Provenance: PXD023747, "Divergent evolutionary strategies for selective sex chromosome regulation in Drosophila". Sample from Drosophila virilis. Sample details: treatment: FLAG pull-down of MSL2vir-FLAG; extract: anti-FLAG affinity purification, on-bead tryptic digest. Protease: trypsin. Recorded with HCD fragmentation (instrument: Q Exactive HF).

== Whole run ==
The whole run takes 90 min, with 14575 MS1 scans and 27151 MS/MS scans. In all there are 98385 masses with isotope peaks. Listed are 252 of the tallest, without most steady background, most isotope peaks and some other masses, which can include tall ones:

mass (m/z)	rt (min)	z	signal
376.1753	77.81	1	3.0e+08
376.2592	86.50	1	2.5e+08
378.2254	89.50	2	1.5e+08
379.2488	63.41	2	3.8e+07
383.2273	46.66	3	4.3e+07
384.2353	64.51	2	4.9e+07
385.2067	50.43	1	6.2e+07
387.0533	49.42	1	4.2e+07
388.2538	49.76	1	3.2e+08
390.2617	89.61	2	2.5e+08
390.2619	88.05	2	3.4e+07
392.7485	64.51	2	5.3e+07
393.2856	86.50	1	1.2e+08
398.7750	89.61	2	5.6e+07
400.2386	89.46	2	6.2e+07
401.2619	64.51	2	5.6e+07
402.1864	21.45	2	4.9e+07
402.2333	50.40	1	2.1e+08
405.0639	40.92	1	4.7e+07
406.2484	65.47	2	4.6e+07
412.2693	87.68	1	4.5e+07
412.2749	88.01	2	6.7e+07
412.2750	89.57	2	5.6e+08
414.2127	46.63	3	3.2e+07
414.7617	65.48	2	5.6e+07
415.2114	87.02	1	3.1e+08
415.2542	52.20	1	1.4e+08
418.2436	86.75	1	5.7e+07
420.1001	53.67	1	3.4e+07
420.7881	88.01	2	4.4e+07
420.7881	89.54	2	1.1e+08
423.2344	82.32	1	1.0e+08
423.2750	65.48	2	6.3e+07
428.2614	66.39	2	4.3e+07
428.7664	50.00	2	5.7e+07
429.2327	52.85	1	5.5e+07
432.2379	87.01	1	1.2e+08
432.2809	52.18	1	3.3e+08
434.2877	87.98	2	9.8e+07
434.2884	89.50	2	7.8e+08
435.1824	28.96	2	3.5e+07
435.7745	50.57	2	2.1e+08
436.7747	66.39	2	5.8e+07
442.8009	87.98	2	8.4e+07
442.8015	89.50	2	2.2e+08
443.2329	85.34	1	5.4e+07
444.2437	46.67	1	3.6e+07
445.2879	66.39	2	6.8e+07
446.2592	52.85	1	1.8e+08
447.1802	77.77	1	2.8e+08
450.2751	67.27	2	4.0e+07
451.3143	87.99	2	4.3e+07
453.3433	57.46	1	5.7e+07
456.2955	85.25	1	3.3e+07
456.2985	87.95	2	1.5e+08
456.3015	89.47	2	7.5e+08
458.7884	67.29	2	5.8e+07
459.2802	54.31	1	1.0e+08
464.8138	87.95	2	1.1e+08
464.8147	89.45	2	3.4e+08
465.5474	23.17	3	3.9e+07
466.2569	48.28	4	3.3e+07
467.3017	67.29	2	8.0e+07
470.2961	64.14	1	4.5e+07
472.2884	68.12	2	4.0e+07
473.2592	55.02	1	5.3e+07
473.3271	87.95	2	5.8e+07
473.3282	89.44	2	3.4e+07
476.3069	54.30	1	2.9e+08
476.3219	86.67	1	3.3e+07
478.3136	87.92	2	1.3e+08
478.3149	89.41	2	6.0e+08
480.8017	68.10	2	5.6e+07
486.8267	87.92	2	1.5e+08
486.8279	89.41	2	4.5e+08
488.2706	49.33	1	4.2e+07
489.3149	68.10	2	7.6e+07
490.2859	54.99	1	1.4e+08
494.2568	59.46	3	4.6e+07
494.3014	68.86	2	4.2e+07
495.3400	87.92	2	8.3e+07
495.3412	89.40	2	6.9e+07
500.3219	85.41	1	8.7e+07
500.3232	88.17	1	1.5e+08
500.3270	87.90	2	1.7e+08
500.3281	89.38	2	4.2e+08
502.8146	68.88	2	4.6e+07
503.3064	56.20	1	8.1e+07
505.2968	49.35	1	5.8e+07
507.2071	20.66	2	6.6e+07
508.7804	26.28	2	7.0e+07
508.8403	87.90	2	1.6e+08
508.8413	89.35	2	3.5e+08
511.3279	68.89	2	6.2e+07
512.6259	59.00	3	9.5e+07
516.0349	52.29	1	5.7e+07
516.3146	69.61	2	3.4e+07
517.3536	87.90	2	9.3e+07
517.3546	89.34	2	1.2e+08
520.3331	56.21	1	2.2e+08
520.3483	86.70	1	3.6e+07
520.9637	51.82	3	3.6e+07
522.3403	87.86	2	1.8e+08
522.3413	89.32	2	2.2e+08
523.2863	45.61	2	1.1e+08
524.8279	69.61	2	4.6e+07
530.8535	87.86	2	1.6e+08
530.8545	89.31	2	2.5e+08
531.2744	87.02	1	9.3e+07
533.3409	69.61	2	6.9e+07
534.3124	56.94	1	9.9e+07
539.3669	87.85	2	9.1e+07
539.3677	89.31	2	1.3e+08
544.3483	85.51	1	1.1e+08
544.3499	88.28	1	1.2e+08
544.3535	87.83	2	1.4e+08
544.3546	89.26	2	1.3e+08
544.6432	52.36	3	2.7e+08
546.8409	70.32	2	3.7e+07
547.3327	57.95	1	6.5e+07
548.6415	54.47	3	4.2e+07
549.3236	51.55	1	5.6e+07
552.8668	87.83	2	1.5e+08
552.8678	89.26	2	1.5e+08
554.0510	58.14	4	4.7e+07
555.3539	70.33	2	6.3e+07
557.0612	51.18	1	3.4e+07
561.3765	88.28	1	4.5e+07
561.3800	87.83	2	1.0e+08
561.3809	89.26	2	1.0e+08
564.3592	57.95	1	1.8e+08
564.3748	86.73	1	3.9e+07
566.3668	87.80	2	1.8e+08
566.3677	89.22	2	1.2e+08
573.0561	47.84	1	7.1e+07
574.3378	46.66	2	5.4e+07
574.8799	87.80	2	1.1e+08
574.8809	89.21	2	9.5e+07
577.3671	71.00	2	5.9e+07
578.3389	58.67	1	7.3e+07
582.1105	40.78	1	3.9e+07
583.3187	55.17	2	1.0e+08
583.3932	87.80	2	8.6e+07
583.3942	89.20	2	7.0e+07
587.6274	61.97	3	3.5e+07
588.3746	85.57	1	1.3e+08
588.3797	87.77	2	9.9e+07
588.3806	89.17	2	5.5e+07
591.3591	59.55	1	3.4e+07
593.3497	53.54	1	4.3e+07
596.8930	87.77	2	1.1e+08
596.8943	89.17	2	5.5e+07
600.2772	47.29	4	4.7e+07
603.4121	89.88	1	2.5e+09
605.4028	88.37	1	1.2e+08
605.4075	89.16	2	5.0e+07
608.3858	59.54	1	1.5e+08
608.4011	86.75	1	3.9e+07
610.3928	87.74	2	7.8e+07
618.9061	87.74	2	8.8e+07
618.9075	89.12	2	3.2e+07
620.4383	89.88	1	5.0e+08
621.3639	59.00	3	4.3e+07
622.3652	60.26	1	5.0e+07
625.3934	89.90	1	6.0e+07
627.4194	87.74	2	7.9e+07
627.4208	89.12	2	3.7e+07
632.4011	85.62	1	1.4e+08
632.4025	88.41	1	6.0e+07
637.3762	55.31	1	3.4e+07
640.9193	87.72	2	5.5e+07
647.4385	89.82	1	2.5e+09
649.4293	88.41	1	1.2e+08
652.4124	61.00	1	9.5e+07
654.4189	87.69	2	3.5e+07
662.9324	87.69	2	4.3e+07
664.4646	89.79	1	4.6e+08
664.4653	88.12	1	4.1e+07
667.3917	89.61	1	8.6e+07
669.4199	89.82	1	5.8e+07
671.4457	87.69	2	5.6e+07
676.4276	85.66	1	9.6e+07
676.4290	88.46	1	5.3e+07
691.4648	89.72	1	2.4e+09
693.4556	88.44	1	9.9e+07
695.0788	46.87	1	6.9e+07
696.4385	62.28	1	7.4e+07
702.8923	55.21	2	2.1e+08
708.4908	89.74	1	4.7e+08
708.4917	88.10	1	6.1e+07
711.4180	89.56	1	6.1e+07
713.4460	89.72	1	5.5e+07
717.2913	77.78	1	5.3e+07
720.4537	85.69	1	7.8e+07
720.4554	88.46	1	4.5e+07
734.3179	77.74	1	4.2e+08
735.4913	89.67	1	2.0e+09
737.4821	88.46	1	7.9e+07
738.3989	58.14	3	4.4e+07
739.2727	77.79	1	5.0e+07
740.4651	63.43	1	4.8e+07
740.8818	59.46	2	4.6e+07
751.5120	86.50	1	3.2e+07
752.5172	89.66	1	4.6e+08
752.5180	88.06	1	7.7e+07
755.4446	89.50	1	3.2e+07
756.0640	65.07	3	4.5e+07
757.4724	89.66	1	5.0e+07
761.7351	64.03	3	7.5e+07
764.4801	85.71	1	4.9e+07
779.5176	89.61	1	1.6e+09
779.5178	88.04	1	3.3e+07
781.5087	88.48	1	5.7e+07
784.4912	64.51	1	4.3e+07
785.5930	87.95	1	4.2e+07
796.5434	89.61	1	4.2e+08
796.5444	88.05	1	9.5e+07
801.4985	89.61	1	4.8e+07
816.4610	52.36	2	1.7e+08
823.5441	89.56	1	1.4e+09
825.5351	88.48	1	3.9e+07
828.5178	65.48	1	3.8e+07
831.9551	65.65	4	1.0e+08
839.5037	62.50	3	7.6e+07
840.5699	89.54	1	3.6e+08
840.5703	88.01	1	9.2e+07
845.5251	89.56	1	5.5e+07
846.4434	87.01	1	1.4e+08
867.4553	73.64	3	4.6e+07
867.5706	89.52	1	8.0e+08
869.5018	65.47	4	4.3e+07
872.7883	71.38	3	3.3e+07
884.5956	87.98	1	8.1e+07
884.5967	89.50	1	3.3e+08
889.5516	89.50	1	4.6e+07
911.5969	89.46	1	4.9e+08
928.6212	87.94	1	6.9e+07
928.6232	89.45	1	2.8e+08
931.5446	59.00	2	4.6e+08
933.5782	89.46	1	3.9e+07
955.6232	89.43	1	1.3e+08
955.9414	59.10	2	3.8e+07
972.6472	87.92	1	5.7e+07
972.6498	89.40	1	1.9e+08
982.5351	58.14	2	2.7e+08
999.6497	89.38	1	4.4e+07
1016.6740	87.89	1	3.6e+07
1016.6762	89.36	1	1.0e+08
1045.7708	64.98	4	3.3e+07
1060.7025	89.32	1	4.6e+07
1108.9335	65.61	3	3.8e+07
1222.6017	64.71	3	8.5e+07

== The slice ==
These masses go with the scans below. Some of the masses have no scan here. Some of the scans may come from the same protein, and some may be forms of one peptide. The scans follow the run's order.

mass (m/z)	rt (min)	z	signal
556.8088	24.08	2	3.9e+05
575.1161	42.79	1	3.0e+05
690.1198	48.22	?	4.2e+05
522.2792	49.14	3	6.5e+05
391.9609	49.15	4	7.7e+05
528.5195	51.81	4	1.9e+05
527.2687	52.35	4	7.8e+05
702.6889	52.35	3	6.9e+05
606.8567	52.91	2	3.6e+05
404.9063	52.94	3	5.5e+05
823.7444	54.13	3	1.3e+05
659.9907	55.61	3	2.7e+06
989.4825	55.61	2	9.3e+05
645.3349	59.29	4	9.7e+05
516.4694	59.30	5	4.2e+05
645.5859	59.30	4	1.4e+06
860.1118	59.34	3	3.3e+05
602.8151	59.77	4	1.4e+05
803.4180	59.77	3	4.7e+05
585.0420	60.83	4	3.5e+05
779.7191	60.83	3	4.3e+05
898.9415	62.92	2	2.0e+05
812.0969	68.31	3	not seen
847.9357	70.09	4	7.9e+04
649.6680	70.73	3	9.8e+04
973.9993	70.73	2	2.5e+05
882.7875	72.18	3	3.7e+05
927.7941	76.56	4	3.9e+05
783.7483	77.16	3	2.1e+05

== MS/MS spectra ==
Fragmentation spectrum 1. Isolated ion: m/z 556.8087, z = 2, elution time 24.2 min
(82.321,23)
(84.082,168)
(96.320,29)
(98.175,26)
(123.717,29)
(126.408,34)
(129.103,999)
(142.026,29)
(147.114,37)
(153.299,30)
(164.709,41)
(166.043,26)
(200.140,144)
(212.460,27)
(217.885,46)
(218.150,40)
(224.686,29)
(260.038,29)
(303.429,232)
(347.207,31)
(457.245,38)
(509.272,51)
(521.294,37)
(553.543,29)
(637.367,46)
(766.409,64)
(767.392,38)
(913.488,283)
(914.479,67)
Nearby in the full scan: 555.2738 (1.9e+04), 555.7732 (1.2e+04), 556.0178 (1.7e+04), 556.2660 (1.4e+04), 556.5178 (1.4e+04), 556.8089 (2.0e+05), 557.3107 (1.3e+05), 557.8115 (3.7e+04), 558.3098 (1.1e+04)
Call: AKFEKYQAK
Probability correct: 99%
From: Nucleolar protein 58 (Dvir\GJ17567, B4LRP1)
What each peak is: 84.08 immonium K-NH3, 129.10 y1-H2O, 147.11 y1, 200.14 b2, 218.15 y2, 347.21 b3, 457.25 y7^2, 509.27 y4, 521.29 y8^2, 637.37 y5, 766.41 y6, 913.49 y7

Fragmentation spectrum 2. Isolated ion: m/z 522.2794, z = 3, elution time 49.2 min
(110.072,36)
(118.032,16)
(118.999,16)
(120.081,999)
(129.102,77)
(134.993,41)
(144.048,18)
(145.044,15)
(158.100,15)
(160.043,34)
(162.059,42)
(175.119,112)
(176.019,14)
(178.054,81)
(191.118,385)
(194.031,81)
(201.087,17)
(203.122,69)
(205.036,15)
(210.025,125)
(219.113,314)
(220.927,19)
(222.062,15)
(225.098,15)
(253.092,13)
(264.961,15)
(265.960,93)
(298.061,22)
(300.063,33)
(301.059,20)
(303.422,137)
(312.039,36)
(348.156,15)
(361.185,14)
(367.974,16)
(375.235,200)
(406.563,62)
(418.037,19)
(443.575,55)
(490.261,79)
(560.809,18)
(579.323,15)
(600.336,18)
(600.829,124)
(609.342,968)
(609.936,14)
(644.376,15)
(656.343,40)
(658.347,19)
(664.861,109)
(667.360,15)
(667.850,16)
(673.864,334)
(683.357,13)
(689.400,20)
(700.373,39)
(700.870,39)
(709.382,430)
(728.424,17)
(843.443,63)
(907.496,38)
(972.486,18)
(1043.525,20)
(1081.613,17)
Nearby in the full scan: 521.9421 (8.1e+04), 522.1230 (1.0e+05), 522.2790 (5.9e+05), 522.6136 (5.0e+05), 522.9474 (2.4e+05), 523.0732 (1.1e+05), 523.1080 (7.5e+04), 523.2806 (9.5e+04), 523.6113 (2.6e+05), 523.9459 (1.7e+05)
Call: FAEPGRAFAKDSIR
Probability correct: 99%
From: Protein transport protein Sec61 gamma-2 subunit (Dvir\GJ16006, B4MAY8)
What each peak is: 120.08 immonium F, 175.12 y1, 191.12 a2, 201.09 int(AE), 219.11 b2, 348.16 b3, 375.24 y3, 406.56 y11^3, 490.26 y4, 600.83 y11-NH3^2, 609.34 y11^2, 664.86 y12-H2O^2, 673.86 y12^2, 689.40 y6, 700.37 y13-H2O^2, 700.87 y13-NH3^2, 709.38 y13^2, 907.50 y8

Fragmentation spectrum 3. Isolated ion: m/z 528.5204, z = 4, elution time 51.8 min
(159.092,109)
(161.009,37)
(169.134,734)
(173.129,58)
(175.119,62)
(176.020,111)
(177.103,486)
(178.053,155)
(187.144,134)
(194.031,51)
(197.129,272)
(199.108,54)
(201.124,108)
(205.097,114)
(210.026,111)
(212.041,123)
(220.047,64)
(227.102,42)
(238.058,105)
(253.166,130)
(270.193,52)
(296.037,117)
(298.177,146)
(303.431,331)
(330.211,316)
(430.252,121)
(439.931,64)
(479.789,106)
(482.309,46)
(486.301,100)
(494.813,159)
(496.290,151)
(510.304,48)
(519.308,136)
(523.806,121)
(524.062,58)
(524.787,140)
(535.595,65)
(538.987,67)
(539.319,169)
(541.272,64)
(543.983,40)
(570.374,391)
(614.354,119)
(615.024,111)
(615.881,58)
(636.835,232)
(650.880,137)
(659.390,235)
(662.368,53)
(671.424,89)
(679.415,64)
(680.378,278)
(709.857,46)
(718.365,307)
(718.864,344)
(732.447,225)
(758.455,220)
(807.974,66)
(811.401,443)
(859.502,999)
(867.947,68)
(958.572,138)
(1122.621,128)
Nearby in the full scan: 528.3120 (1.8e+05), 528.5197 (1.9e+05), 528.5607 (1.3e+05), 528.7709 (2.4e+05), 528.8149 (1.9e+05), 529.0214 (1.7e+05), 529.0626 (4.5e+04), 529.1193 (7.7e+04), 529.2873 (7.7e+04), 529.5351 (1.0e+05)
Call: GFATLWYSHPRKYGQGSR
Probability correct: 90%
From: Small ribosomal subunit protein uS14 (Dvir\GJ26402, A0A0Q9WHE8)
What each peak is: 159.09 immonium W, 175.12 y1, 177.10 a2, 205.10 b2, 524.79 y9^2, 541.27 y13^3, 636.84 y11^2, 709.86 y12-NH3^2, 718.37 y12^2, 718.86 y12^2 13C, 811.40 y13^2, 867.95 y14^2

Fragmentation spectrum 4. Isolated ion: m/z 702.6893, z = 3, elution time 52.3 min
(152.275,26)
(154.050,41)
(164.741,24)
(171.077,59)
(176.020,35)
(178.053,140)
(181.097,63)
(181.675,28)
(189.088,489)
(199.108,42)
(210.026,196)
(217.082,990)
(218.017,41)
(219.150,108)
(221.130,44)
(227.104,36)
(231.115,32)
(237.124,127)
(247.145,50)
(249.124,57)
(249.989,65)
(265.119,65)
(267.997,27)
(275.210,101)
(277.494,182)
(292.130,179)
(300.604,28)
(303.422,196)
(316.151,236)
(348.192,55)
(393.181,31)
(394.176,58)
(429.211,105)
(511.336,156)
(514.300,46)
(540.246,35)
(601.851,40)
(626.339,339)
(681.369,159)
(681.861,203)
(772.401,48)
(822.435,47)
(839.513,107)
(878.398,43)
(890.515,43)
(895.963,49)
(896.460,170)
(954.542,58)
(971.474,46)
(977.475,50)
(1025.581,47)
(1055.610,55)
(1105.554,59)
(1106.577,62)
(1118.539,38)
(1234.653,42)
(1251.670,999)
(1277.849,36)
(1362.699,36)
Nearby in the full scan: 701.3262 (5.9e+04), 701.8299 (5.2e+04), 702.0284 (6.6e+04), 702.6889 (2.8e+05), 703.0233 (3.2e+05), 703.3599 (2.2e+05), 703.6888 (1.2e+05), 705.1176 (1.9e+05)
Call: SEVFTYQPEADNTLHVKK
Probability correct: 99%
From: Nucleolar protein 58 (Dvir\GJ17567, B4LRP1)
What each peak is: 189.09 a2, 199.11 int(PE-CO), 217.08 b2, 219.15 int(VF-CO), 221.13 int(FT-CO), 227.10 int(PE), 231.12 int(FT-H2O), 237.12 int(TY-CO), 247.15 int(VF), 249.12 int(FT), 265.12 int(TY), 275.21 y2, 292.13 int(YQ), 316.15 b3, 348.19 int(VFT), 393.18 int(TYQ), 511.34 y4, 540.25 int(FTYQ), 626.34 y11^2, 681.37 y12-H2O^2, 681.86 y12-NH3^2, 822.44 y14^2, 839.51 y7, 895.96 y15^2, 954.54 y8, 971.47 b17-H2O^2, 1025.58 y9, 1234.65 y11-NH3, 1251.67 y11, 1362.70 y12-NH3

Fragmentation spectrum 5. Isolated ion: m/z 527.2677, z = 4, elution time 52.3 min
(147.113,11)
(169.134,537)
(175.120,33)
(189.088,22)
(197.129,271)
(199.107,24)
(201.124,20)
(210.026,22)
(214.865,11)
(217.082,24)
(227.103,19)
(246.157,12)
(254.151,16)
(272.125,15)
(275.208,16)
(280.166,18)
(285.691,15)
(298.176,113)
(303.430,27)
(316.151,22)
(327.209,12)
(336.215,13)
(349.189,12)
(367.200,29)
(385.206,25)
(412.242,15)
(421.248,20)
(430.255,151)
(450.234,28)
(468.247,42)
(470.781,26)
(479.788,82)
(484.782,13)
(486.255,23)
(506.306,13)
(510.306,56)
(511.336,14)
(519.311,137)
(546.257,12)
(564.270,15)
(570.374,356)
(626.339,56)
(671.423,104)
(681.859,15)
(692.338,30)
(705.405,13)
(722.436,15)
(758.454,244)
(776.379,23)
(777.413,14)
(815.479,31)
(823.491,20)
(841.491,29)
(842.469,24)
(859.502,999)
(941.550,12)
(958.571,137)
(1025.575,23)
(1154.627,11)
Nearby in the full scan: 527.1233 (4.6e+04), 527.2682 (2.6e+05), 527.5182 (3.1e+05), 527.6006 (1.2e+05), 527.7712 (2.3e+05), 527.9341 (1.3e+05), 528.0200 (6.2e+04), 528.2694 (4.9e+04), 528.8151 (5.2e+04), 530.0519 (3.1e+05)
The same neutral mass as scan 4, in a different charge state and at about the same time. The peaks in common include that scan's b2, b3, y2, y4, y9 and y11^2.
Call: SEVFTYQPEADNTLHVKK
Probability correct: 90%
From: Nucleolar protein 58 (Dvir\GJ17567, B4LRP1)
What each peak is: 147.11 y1, 189.09 a2, 217.08 b2, 275.21 y2, 316.15 b3, 511.34 y4, 546.26 b5-H2O, 564.27 b5, 626.34 y11^2, 681.86 y12-NH3^2, 1025.58 y9, 1154.63 y10

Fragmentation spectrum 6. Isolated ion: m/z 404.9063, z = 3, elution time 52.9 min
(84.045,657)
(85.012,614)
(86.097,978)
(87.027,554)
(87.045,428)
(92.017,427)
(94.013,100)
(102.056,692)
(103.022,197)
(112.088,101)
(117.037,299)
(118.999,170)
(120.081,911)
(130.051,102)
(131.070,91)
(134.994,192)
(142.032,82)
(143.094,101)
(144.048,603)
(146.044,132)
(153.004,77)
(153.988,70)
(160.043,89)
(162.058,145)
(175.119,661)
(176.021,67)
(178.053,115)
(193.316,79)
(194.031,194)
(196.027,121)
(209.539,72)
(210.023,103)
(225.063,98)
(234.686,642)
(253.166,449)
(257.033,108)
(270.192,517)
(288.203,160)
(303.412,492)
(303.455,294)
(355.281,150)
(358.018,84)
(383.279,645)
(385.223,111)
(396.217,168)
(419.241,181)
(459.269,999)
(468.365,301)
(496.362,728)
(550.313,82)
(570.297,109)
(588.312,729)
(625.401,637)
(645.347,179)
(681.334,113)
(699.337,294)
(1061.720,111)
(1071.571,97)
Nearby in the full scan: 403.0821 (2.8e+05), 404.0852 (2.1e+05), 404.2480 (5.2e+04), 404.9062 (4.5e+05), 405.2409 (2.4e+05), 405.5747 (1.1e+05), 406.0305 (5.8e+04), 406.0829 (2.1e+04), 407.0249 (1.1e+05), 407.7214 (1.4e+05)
Call: LRLLEEGNLR
Probability correct: 99%
From: Nucleolar protein 58 (Dvir\GJ17567, B4LRP1)
What each peak is: 84.05 immonium E-H2O, 86.10 immonium L/I, 102.06 immonium E, 112.09 immonium R-NH3, 175.12 y1, 253.17 b2-NH3, 270.19 b2, 288.20 y2, 355.28 a3, 383.28 b3, 385.22 y3-NH3, 459.27 y4, 468.37 a4, 496.36 b4, 550.31 y9^2, 570.30 y5-H2O, 588.31 y5, 625.40 b5, 699.34 y6-H2O

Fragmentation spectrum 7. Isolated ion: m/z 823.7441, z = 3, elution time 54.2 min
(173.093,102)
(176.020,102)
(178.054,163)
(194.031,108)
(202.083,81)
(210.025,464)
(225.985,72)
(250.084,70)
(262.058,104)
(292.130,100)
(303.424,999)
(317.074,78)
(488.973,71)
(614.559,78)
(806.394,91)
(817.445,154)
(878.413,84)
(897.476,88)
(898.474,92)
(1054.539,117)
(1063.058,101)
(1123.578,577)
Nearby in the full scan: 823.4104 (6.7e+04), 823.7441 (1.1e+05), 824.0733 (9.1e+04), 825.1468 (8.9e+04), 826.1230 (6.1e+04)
Call: YQAKSEVFTYQPEADNTLHVK at M+1
Probability correct: 90%
From: Nucleolar protein 58 (Dvir\GJ17567, B4LRP1)
What each peak is: 292.13 b2, 806.39 b7, 897.48 y8, 898.47 y8 13C, 1054.54 b9, 1123.58 y10

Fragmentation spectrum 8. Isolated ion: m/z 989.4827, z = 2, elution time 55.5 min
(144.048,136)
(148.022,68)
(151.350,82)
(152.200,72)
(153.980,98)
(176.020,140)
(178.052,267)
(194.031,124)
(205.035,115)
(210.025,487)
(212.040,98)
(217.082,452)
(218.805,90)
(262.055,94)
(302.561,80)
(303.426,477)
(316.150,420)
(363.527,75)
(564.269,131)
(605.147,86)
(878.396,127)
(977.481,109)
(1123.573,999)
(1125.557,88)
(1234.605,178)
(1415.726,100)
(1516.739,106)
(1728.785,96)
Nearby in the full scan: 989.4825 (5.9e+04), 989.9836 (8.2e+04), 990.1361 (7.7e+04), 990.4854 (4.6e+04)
Against scan 5, this peptide measures about 128.09 Da lighter. Shared peaks include scan 5's b2, b3 and b5.
Call: SEVFTYQPEADNTLHVK
Probability correct: 90%
From: Nucleolar protein 58 (Dvir\GJ17567, B4LRP1)
What each peak is: 217.08 b2, 316.15 b3, 564.27 b5, 1123.57 y10, 1234.61 y11-NH3

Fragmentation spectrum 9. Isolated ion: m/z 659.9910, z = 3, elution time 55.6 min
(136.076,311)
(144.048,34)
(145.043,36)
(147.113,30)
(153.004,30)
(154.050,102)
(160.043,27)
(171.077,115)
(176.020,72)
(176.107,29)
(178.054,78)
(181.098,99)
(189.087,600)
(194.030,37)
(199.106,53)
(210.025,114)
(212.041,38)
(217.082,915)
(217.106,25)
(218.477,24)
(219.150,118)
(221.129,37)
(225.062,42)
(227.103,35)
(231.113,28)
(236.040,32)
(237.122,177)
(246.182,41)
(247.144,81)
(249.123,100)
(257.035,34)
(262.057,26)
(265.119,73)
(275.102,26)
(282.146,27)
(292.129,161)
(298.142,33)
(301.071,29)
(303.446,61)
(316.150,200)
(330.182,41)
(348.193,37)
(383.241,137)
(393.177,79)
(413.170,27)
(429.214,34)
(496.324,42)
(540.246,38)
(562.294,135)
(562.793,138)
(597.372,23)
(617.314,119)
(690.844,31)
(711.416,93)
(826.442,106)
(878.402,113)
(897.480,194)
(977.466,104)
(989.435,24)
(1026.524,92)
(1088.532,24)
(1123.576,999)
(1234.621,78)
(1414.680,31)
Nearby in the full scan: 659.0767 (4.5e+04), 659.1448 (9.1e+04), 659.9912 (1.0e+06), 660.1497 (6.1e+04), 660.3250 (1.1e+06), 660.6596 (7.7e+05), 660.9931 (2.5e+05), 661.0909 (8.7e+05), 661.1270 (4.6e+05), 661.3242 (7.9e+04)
The same neutral mass as scan 8, at another charge and at about the same time. Shared peaks include that scan's b2, b3 and y10.
Call: SEVFTYQPEADNTLHVK
Probability correct: 99%
From: Nucleolar protein 58 (Dvir\GJ17567, B4LRP1)
What each peak is: 136.08 immonium Y, 147.11 y1, 189.09 a2, 199.11 int(PE-CO), 217.08 b2, 219.15 int(VF-CO), 221.13 int(FT-CO), 227.10 int(PE), 231.11 int(FT-H2O), 237.12 int(TY-CO), 246.18 y2, 247.14 int(VF), 249.12 int(FT), 265.12 int(TY), 292.13 int(YQ), 298.14 b3-H2O, 316.15 b3, 330.18 int(VFT-H2O), 348.19 int(VFT), 383.24 y3, 393.18 int(TYQ), 413.17 int(PEAD), 496.32 y4, 540.25 int(FTYQ), 562.29 y10^2, 562.79 y10^2 13C, 597.37 y5, 617.31 y11-H2O^2, 711.42 y6, 826.44 y7, 897.48 y8, 1026.52 y9, 1123.58 y10

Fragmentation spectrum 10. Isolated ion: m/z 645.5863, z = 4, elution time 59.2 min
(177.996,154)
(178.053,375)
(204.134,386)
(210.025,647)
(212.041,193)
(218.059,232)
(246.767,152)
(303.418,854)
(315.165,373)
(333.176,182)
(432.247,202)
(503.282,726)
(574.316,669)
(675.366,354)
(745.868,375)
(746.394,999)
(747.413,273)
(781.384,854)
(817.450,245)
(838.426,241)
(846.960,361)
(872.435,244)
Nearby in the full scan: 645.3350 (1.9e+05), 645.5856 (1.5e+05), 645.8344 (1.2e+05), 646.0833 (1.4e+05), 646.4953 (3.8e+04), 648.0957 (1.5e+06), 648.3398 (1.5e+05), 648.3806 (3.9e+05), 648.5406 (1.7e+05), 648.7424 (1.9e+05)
Call: LKHFEKFNDTTEALSAATAAVEGK at M+1
Probability correct: 90%
From: Nucleolar protein 58 (Dvir\GJ17567, B4LRP1)
What each peak is: 204.13 y2, 315.17 y3-H2O, 333.18 y3, 432.25 y4, 503.28 y5, 574.32 y6, 675.37 y7, 745.87 b12^2, 746.39 y8, 781.38 b13^2, 817.45 y9, 872.44 b15-H2O^2

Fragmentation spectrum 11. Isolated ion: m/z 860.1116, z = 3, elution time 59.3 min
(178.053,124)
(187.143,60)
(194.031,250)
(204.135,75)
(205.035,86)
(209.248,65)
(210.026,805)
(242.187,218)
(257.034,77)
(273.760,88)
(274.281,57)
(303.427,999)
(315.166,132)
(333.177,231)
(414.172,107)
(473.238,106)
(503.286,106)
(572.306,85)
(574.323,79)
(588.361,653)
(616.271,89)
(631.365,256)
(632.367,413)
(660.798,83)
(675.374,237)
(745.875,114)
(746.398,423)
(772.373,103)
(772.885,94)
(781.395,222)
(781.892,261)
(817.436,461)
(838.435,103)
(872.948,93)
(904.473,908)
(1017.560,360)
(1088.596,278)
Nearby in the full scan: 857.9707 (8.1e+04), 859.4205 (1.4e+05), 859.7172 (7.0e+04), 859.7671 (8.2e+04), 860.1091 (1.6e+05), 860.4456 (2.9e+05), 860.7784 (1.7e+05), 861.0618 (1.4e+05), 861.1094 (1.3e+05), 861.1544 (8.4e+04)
Call: LKHFEKFNDTTEALSAATAAVEGK
Probability correct: 90%
From: Nucleolar protein 58 (Dvir\GJ17567, B4LRP1)
What each peak is: 204.14 y2, 242.19 b2, 315.17 y3-H2O, 333.18 y3, 503.29 y5, 574.32 y6, 675.37 y7, 745.88 b12^2, 746.40 y8, 772.37 b13-H2O^2, 772.89 b13-NH3^2, 781.40 b13^2, 781.89 b13^2 13C, 817.44 y9, 904.47 y10, 1017.56 y11, 1088.60 y12

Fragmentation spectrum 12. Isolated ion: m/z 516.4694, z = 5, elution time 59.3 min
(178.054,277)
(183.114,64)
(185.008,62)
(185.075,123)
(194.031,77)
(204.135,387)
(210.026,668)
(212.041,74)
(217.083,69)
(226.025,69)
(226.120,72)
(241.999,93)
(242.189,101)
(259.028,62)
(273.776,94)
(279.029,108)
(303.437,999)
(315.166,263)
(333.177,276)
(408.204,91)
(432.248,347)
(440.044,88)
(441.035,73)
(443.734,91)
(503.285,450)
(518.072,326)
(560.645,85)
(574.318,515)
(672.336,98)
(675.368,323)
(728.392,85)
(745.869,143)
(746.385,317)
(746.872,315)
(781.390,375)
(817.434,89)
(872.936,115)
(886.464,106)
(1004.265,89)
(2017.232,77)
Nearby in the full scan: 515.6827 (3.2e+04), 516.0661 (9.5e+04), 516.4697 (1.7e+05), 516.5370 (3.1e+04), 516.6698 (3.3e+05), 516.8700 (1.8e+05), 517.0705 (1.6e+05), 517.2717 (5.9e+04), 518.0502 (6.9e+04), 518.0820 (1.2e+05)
Same neutral mass as scan 11, at another charge and at about the same time. Recurring here: scan 11's b12^2, b13^2, y2, y3, y5, y6, y7 and y9.
Call: LKHFEKFNDTTEALSAATAAVEGK
Probability correct: 90%
From: Nucleolar protein 58 (Dvir\GJ17567, B4LRP1)
What each peak is: 204.14 y2, 217.08 int(DT), 242.19 b2, 315.17 y3-H2O, 333.18 y3, 432.25 y4, 443.73 y10-H2O^2, 503.29 y5, 574.32 y6, 672.34 b11-H2O^2, 675.37 y7, 728.39 y8-H2O, 745.87 b12^2, 781.39 b13^2, 817.43 y9, 872.94 b15-NH3^2, 886.46 y10-H2O

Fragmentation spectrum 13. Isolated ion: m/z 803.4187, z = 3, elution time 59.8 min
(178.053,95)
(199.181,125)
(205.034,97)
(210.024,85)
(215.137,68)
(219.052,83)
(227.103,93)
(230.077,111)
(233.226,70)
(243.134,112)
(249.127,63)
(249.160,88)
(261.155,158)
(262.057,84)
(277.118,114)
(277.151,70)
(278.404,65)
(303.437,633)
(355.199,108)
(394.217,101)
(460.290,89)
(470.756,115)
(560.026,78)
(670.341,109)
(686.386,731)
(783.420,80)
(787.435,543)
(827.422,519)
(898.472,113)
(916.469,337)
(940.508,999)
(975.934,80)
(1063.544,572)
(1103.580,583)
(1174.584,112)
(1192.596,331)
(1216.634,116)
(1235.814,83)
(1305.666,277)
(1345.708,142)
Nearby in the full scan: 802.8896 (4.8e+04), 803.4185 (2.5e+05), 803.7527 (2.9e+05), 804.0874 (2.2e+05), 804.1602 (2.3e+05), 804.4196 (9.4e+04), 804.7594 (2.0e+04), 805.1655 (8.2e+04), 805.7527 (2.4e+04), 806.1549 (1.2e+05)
Call: KLEQVDNLYLEFETPEKANK
Probability correct: 99%
From: Nucleolar protein 58 (Dvir\GJ17567, B4LRP1)
What each peak is: 215.14 int(LE-CO), 227.10 int(PE), 230.08 int(DN), 243.13 int(LE), 261.16 y2, 277.12 int(EF), 355.20 int(PEK), 394.22 y7^2, 460.29 y4, 470.76 b8^2, 686.39 y6, 787.44 y7, 827.42 b7, 898.47 y8-H2O, 916.47 y8, 940.51 b8, 1063.54 y9, 1103.58 b9, 1174.58 y10-H2O, 1192.60 y10, 1216.63 b10, 1305.67 y11, 1345.71 b11

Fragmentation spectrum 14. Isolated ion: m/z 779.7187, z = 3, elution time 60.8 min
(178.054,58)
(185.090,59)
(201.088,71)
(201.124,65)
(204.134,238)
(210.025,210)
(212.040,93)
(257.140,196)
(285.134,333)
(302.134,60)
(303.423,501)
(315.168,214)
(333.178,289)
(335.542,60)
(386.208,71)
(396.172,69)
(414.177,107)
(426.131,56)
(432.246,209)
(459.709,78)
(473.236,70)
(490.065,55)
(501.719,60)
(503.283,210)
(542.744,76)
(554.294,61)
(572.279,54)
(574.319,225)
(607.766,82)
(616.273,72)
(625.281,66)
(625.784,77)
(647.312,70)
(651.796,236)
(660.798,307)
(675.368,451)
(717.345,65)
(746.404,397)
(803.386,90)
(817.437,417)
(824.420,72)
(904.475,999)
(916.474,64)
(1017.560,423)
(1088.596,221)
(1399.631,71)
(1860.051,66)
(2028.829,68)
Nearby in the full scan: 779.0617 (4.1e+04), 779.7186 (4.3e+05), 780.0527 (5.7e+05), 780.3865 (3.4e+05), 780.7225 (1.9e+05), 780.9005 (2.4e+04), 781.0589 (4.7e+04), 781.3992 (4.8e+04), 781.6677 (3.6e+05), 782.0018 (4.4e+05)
Against scan 12, the neutral mass is about 241.18 Da lighter. Recurring here: that scan's y2, y3, y4, y5, y6, y7 and y9. Shifted by that mass, divided by the ion's charge: scan 12's b12^2 to 625.28 (b10^2 here), b13^2 to 660.80 (b11^2 here).
Call: HFEKFNDTTEALSAATAAVEGK
Probability correct: 99%
From: Nucleolar protein 58 (Dvir\GJ17567, B4LRP1)
What each peak is: 201.09 int(EA), 201.12 int(LS), 204.13 y2, 257.14 a2, 285.13 b2, 302.13 int(TEA), 315.17 y3-H2O, 333.18 y3, 396.17 b3-H2O, 414.18 b3, 432.25 y4, 459.71 b7^2, 501.72 b8-NH3^2, 503.28 y5, 574.32 y6, 616.27 b10-H2O^2, 625.28 b10^2, 625.78 b10^2 13C, 651.80 b11-H2O^2, 660.80 b11^2, 675.37 y7, 717.35 b12^2, 746.40 y8, 803.39 b6, 817.44 y9, 904.48 y10, 1017.56 y11, 1088.60 y12

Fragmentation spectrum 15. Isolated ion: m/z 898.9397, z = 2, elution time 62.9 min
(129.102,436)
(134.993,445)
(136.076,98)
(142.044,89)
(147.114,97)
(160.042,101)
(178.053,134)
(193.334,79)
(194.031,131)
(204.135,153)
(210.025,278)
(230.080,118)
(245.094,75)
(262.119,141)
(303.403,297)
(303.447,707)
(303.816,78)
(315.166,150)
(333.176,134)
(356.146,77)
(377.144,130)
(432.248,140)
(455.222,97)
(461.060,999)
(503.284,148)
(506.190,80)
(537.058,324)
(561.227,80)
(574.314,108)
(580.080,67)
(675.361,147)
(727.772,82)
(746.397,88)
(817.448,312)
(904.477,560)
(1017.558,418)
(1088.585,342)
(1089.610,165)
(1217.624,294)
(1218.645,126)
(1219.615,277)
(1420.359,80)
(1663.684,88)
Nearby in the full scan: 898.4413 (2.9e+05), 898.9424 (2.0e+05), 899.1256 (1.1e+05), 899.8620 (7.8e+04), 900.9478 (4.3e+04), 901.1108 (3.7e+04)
Call: FNDTTEALSAATAAVEGK at M+1
Probability correct: 99%
From: Nucleolar protein 58 (Dvir\GJ17567, B4LRP1)
What each peak is: 129.10 y1-H2O, 147.11 y1, 204.14 y2, 245.09 b2-NH3, 262.12 b2, 315.17 y3-H2O, 333.18 y3, 377.14 b3, 432.25 y4, 503.28 y5, 561.23 b5-H2O, 574.31 y6, 675.36 y7, 746.40 y8, 817.45 y9, 904.48 y10, 1017.56 y11, 1088.59 y12, 1217.62 y13

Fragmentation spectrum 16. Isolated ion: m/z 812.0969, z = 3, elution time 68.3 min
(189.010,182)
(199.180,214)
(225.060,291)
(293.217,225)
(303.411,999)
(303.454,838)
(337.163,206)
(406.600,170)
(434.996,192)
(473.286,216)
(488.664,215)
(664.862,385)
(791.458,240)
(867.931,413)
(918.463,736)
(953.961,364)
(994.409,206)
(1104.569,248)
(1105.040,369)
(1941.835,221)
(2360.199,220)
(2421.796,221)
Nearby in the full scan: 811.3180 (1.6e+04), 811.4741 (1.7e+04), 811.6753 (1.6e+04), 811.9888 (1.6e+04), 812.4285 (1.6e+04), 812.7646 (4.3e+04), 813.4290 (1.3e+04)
Call: LLSTLATGAYDGEVRIWDLANR
Probability correct: 90%
From: DDB1- and CUL4-associated factor 13 (Dvir\GJ13858, B4LH67)
What each peak is: 199.18 a2, 473.29 y4, 664.86 y11^2, 867.93 y15^2, 918.46 y16^2, 953.96 y17^2, 1104.57 y20^2

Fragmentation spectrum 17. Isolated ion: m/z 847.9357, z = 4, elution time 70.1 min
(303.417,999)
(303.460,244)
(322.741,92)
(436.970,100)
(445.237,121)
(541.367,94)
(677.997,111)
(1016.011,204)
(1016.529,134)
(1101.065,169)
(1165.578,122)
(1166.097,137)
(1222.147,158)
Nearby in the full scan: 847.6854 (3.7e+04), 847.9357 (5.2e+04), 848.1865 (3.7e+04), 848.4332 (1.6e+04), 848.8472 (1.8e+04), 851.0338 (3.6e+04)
Call: VINDNFEIIEGLMTTVHATTATQKTVDGPSGK at M+1
Probability correct: 55%
From: Glyceraldehyde-3-phosphate dehydrogenase (Dvir\GJ20492, B4LNE2), if the peptide is right
What each peak is: 445.24 y5, 1016.01 y20^2, 1016.53 y10, 1101.07 y22^2, 1165.58 y23^2, 1222.15 y24^2

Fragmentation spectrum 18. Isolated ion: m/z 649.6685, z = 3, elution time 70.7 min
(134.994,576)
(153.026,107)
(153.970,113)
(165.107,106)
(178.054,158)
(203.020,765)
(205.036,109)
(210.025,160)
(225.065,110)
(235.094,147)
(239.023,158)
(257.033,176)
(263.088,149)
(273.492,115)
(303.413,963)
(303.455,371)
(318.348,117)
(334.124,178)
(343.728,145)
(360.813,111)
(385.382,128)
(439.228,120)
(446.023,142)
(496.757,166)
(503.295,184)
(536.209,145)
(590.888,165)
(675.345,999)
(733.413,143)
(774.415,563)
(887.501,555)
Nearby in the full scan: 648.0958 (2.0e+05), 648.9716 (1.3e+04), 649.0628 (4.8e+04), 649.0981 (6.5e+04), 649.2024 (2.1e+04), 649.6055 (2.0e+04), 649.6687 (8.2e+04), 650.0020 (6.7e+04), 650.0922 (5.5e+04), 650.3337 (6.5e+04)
Call: MMAMAPNLTVLVGDTVGAR
Probability correct: 90%
From: Nucleolar protein 58 (Dvir\GJ17567, B4LRP1)
What each peak is: 235.09 a2, 263.09 b2, 334.12 b3, 503.30 y5, 536.21 b5, 675.35 y7, 733.41 y15-NH3^2, 774.42 y8, 887.50 y9

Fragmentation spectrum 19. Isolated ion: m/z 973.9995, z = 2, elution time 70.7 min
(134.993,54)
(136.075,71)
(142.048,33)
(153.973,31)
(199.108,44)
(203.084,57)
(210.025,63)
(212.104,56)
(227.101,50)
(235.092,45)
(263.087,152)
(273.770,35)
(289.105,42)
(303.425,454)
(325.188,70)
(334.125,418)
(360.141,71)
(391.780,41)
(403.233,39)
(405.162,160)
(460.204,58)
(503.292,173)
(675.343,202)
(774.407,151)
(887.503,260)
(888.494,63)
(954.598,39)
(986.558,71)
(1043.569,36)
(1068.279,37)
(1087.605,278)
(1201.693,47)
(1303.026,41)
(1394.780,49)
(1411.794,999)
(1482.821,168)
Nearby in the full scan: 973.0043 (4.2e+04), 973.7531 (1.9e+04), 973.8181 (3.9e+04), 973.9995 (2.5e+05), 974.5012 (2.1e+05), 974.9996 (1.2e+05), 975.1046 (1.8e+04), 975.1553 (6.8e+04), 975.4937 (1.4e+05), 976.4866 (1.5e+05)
The same neutral mass as scan 18, in a different charge state and at about the same time. The peaks in common include that scan's b2, b3, y5, y7, y8 and y9.
Call: MMAMAPNLTVLVGDTVGAR
Probability correct: 99%
From: Nucleolar protein 58 (Dvir\GJ17567, B4LRP1)
What each peak is: 203.08 int(MA), 212.10 int(PN), 235.09 a2, 263.09 b2, 325.19 int(PNL), 334.13 b3, 405.16 int(MAMA), 503.29 y5, 675.34 y7, 774.41 y8, 887.50 y9, 986.56 y10, 1087.61 y11, 1411.79 y14, 1482.82 y15

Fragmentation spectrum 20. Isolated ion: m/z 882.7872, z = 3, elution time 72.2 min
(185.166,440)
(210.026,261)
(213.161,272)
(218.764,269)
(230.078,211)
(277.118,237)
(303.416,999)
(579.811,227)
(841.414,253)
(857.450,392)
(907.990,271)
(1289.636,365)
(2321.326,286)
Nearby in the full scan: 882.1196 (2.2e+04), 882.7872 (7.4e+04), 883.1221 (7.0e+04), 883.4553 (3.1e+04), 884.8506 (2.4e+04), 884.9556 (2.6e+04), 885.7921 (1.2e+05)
Call: VINDNFEIIEGLMTTVHATTATQK
Probability correct: 60%
From: Glyceraldehyde-3-phosphate dehydrogenase (Dvir\GJ20492, B4LNE2), if the peptide is right
What each peak is: 185.17 a2, 213.16 b2, 230.08 int(ND), 277.12 int(FE), 579.81 y11^2, 857.45 y8, 907.99 y17^2

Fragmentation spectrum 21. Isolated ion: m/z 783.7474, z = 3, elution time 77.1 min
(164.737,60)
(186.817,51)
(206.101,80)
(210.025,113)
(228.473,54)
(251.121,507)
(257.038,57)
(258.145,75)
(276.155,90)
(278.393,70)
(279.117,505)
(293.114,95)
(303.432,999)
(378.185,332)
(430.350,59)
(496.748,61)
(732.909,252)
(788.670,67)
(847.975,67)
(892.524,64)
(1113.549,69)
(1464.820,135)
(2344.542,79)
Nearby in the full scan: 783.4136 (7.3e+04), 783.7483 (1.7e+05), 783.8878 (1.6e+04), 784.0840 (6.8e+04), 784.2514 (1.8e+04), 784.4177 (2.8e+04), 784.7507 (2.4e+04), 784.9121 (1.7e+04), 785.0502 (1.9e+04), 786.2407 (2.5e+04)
Call: MFVLYETPAGYAIFKLLDEK at M+1
Probability correct: 90%
From: Nucleolar protein 58 (Dvir\GJ17567, B4LRP1)
What each peak is: 251.12 a2, 258.15 y2-H2O, 276.16 y2, 279.12 b2, 293.11 int(YE), 378.19 b3, 732.91 y13^2, 892.52 y7, 1464.82 y13

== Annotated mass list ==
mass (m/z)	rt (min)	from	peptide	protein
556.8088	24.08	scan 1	AKFEKYQAK	Nucleolar protein 58 (B4LRP1)
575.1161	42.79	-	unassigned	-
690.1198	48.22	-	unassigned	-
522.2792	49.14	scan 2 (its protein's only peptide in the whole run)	FAEPGRAFAKDSIR	Protein transport protein Sec61 gamma-2 subunit (B4MAY8) (rests on one peptide)
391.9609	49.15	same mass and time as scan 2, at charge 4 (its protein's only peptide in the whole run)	FAEPGRAFAKDSIR	Protein transport protein Sec61 gamma-2 subunit (B4MAY8) (rests on one peptide)
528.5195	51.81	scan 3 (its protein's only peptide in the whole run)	GFATLWYSHPRKYGQGSR	Small ribosomal subunit protein uS14 (A0A0Q9WHE8) (rests on one peptide)
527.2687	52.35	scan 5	SEVFTYQPEADNTLHVKK	Nucleolar protein 58 (B4LRP1)
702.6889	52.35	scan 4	SEVFTYQPEADNTLHVKK	Nucleolar protein 58 (B4LRP1)
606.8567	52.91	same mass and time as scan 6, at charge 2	LRLLEEGNLR	Nucleolar protein 58 (B4LRP1)
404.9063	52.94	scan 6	LRLLEEGNLR	Nucleolar protein 58 (B4LRP1)
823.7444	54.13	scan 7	YQAKSEVFTYQPEADNTLHVK at M+1	Nucleolar protein 58 (B4LRP1)
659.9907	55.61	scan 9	SEVFTYQPEADNTLHVK	Nucleolar protein 58 (B4LRP1)
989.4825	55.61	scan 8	SEVFTYQPEADNTLHVK	Nucleolar protein 58 (B4LRP1)
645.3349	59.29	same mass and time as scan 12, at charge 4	LKHFEKFNDTTEALSAATAAVEGK	Nucleolar protein 58 (B4LRP1)
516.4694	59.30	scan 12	LKHFEKFNDTTEALSAATAAVEGK	Nucleolar protein 58 (B4LRP1)
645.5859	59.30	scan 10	LKHFEKFNDTTEALSAATAAVEGK at M+1	Nucleolar protein 58 (B4LRP1)
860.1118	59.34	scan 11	LKHFEKFNDTTEALSAATAAVEGK	Nucleolar protein 58 (B4LRP1)
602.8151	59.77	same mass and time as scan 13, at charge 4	KLEQVDNLYLEFETPEKANK	Nucleolar protein 58 (B4LRP1)
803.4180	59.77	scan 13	KLEQVDNLYLEFETPEKANK	Nucleolar protein 58 (B4LRP1)
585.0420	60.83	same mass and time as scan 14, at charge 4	HFEKFNDTTEALSAATAAVEGK	Nucleolar protein 58 (B4LRP1)
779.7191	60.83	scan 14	HFEKFNDTTEALSAATAAVEGK	Nucleolar protein 58 (B4LRP1)
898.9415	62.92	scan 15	FNDTTEALSAATAAVEGK at M+1	Nucleolar protein 58 (B4LRP1)
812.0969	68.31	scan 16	LLSTLATGAYDGEVRIWDLANR	DDB1- and CUL4-associated factor 13 (B4LH67)
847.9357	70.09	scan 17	VINDNFEIIEGLMTTVHATTATQKTVDGPSGK at M+1 (uncertain)	Glyceraldehyde-3-phosphate dehydrogenase (B4LNE2), if the peptide is right
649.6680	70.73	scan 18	MMAMAPNLTVLVGDTVGAR	Nucleolar protein 58 (B4LRP1)
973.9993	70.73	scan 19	MMAMAPNLTVLVGDTVGAR	Nucleolar protein 58 (B4LRP1)
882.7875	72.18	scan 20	VINDNFEIIEGLMTTVHATTATQK (uncertain)	Glyceraldehyde-3-phosphate dehydrogenase (B4LNE2), if the peptide is right
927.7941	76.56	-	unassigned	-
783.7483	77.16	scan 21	MFVLYETPAGYAIFKLLDEK at M+1	Nucleolar protein 58 (B4LRP1)

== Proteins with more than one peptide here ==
- Scans 1, 4, 5, 6, 7, 8, 9, 10, 11, 12, 13, 14, 15, 18, 19 and 21: 11 peptides of Nucleolar protein 58 (Dvir\GJ17567, B4LRP1). These scans cover residues 1-40, 44-67, 280-298, 396-405 and 415-441 of its 518 residues.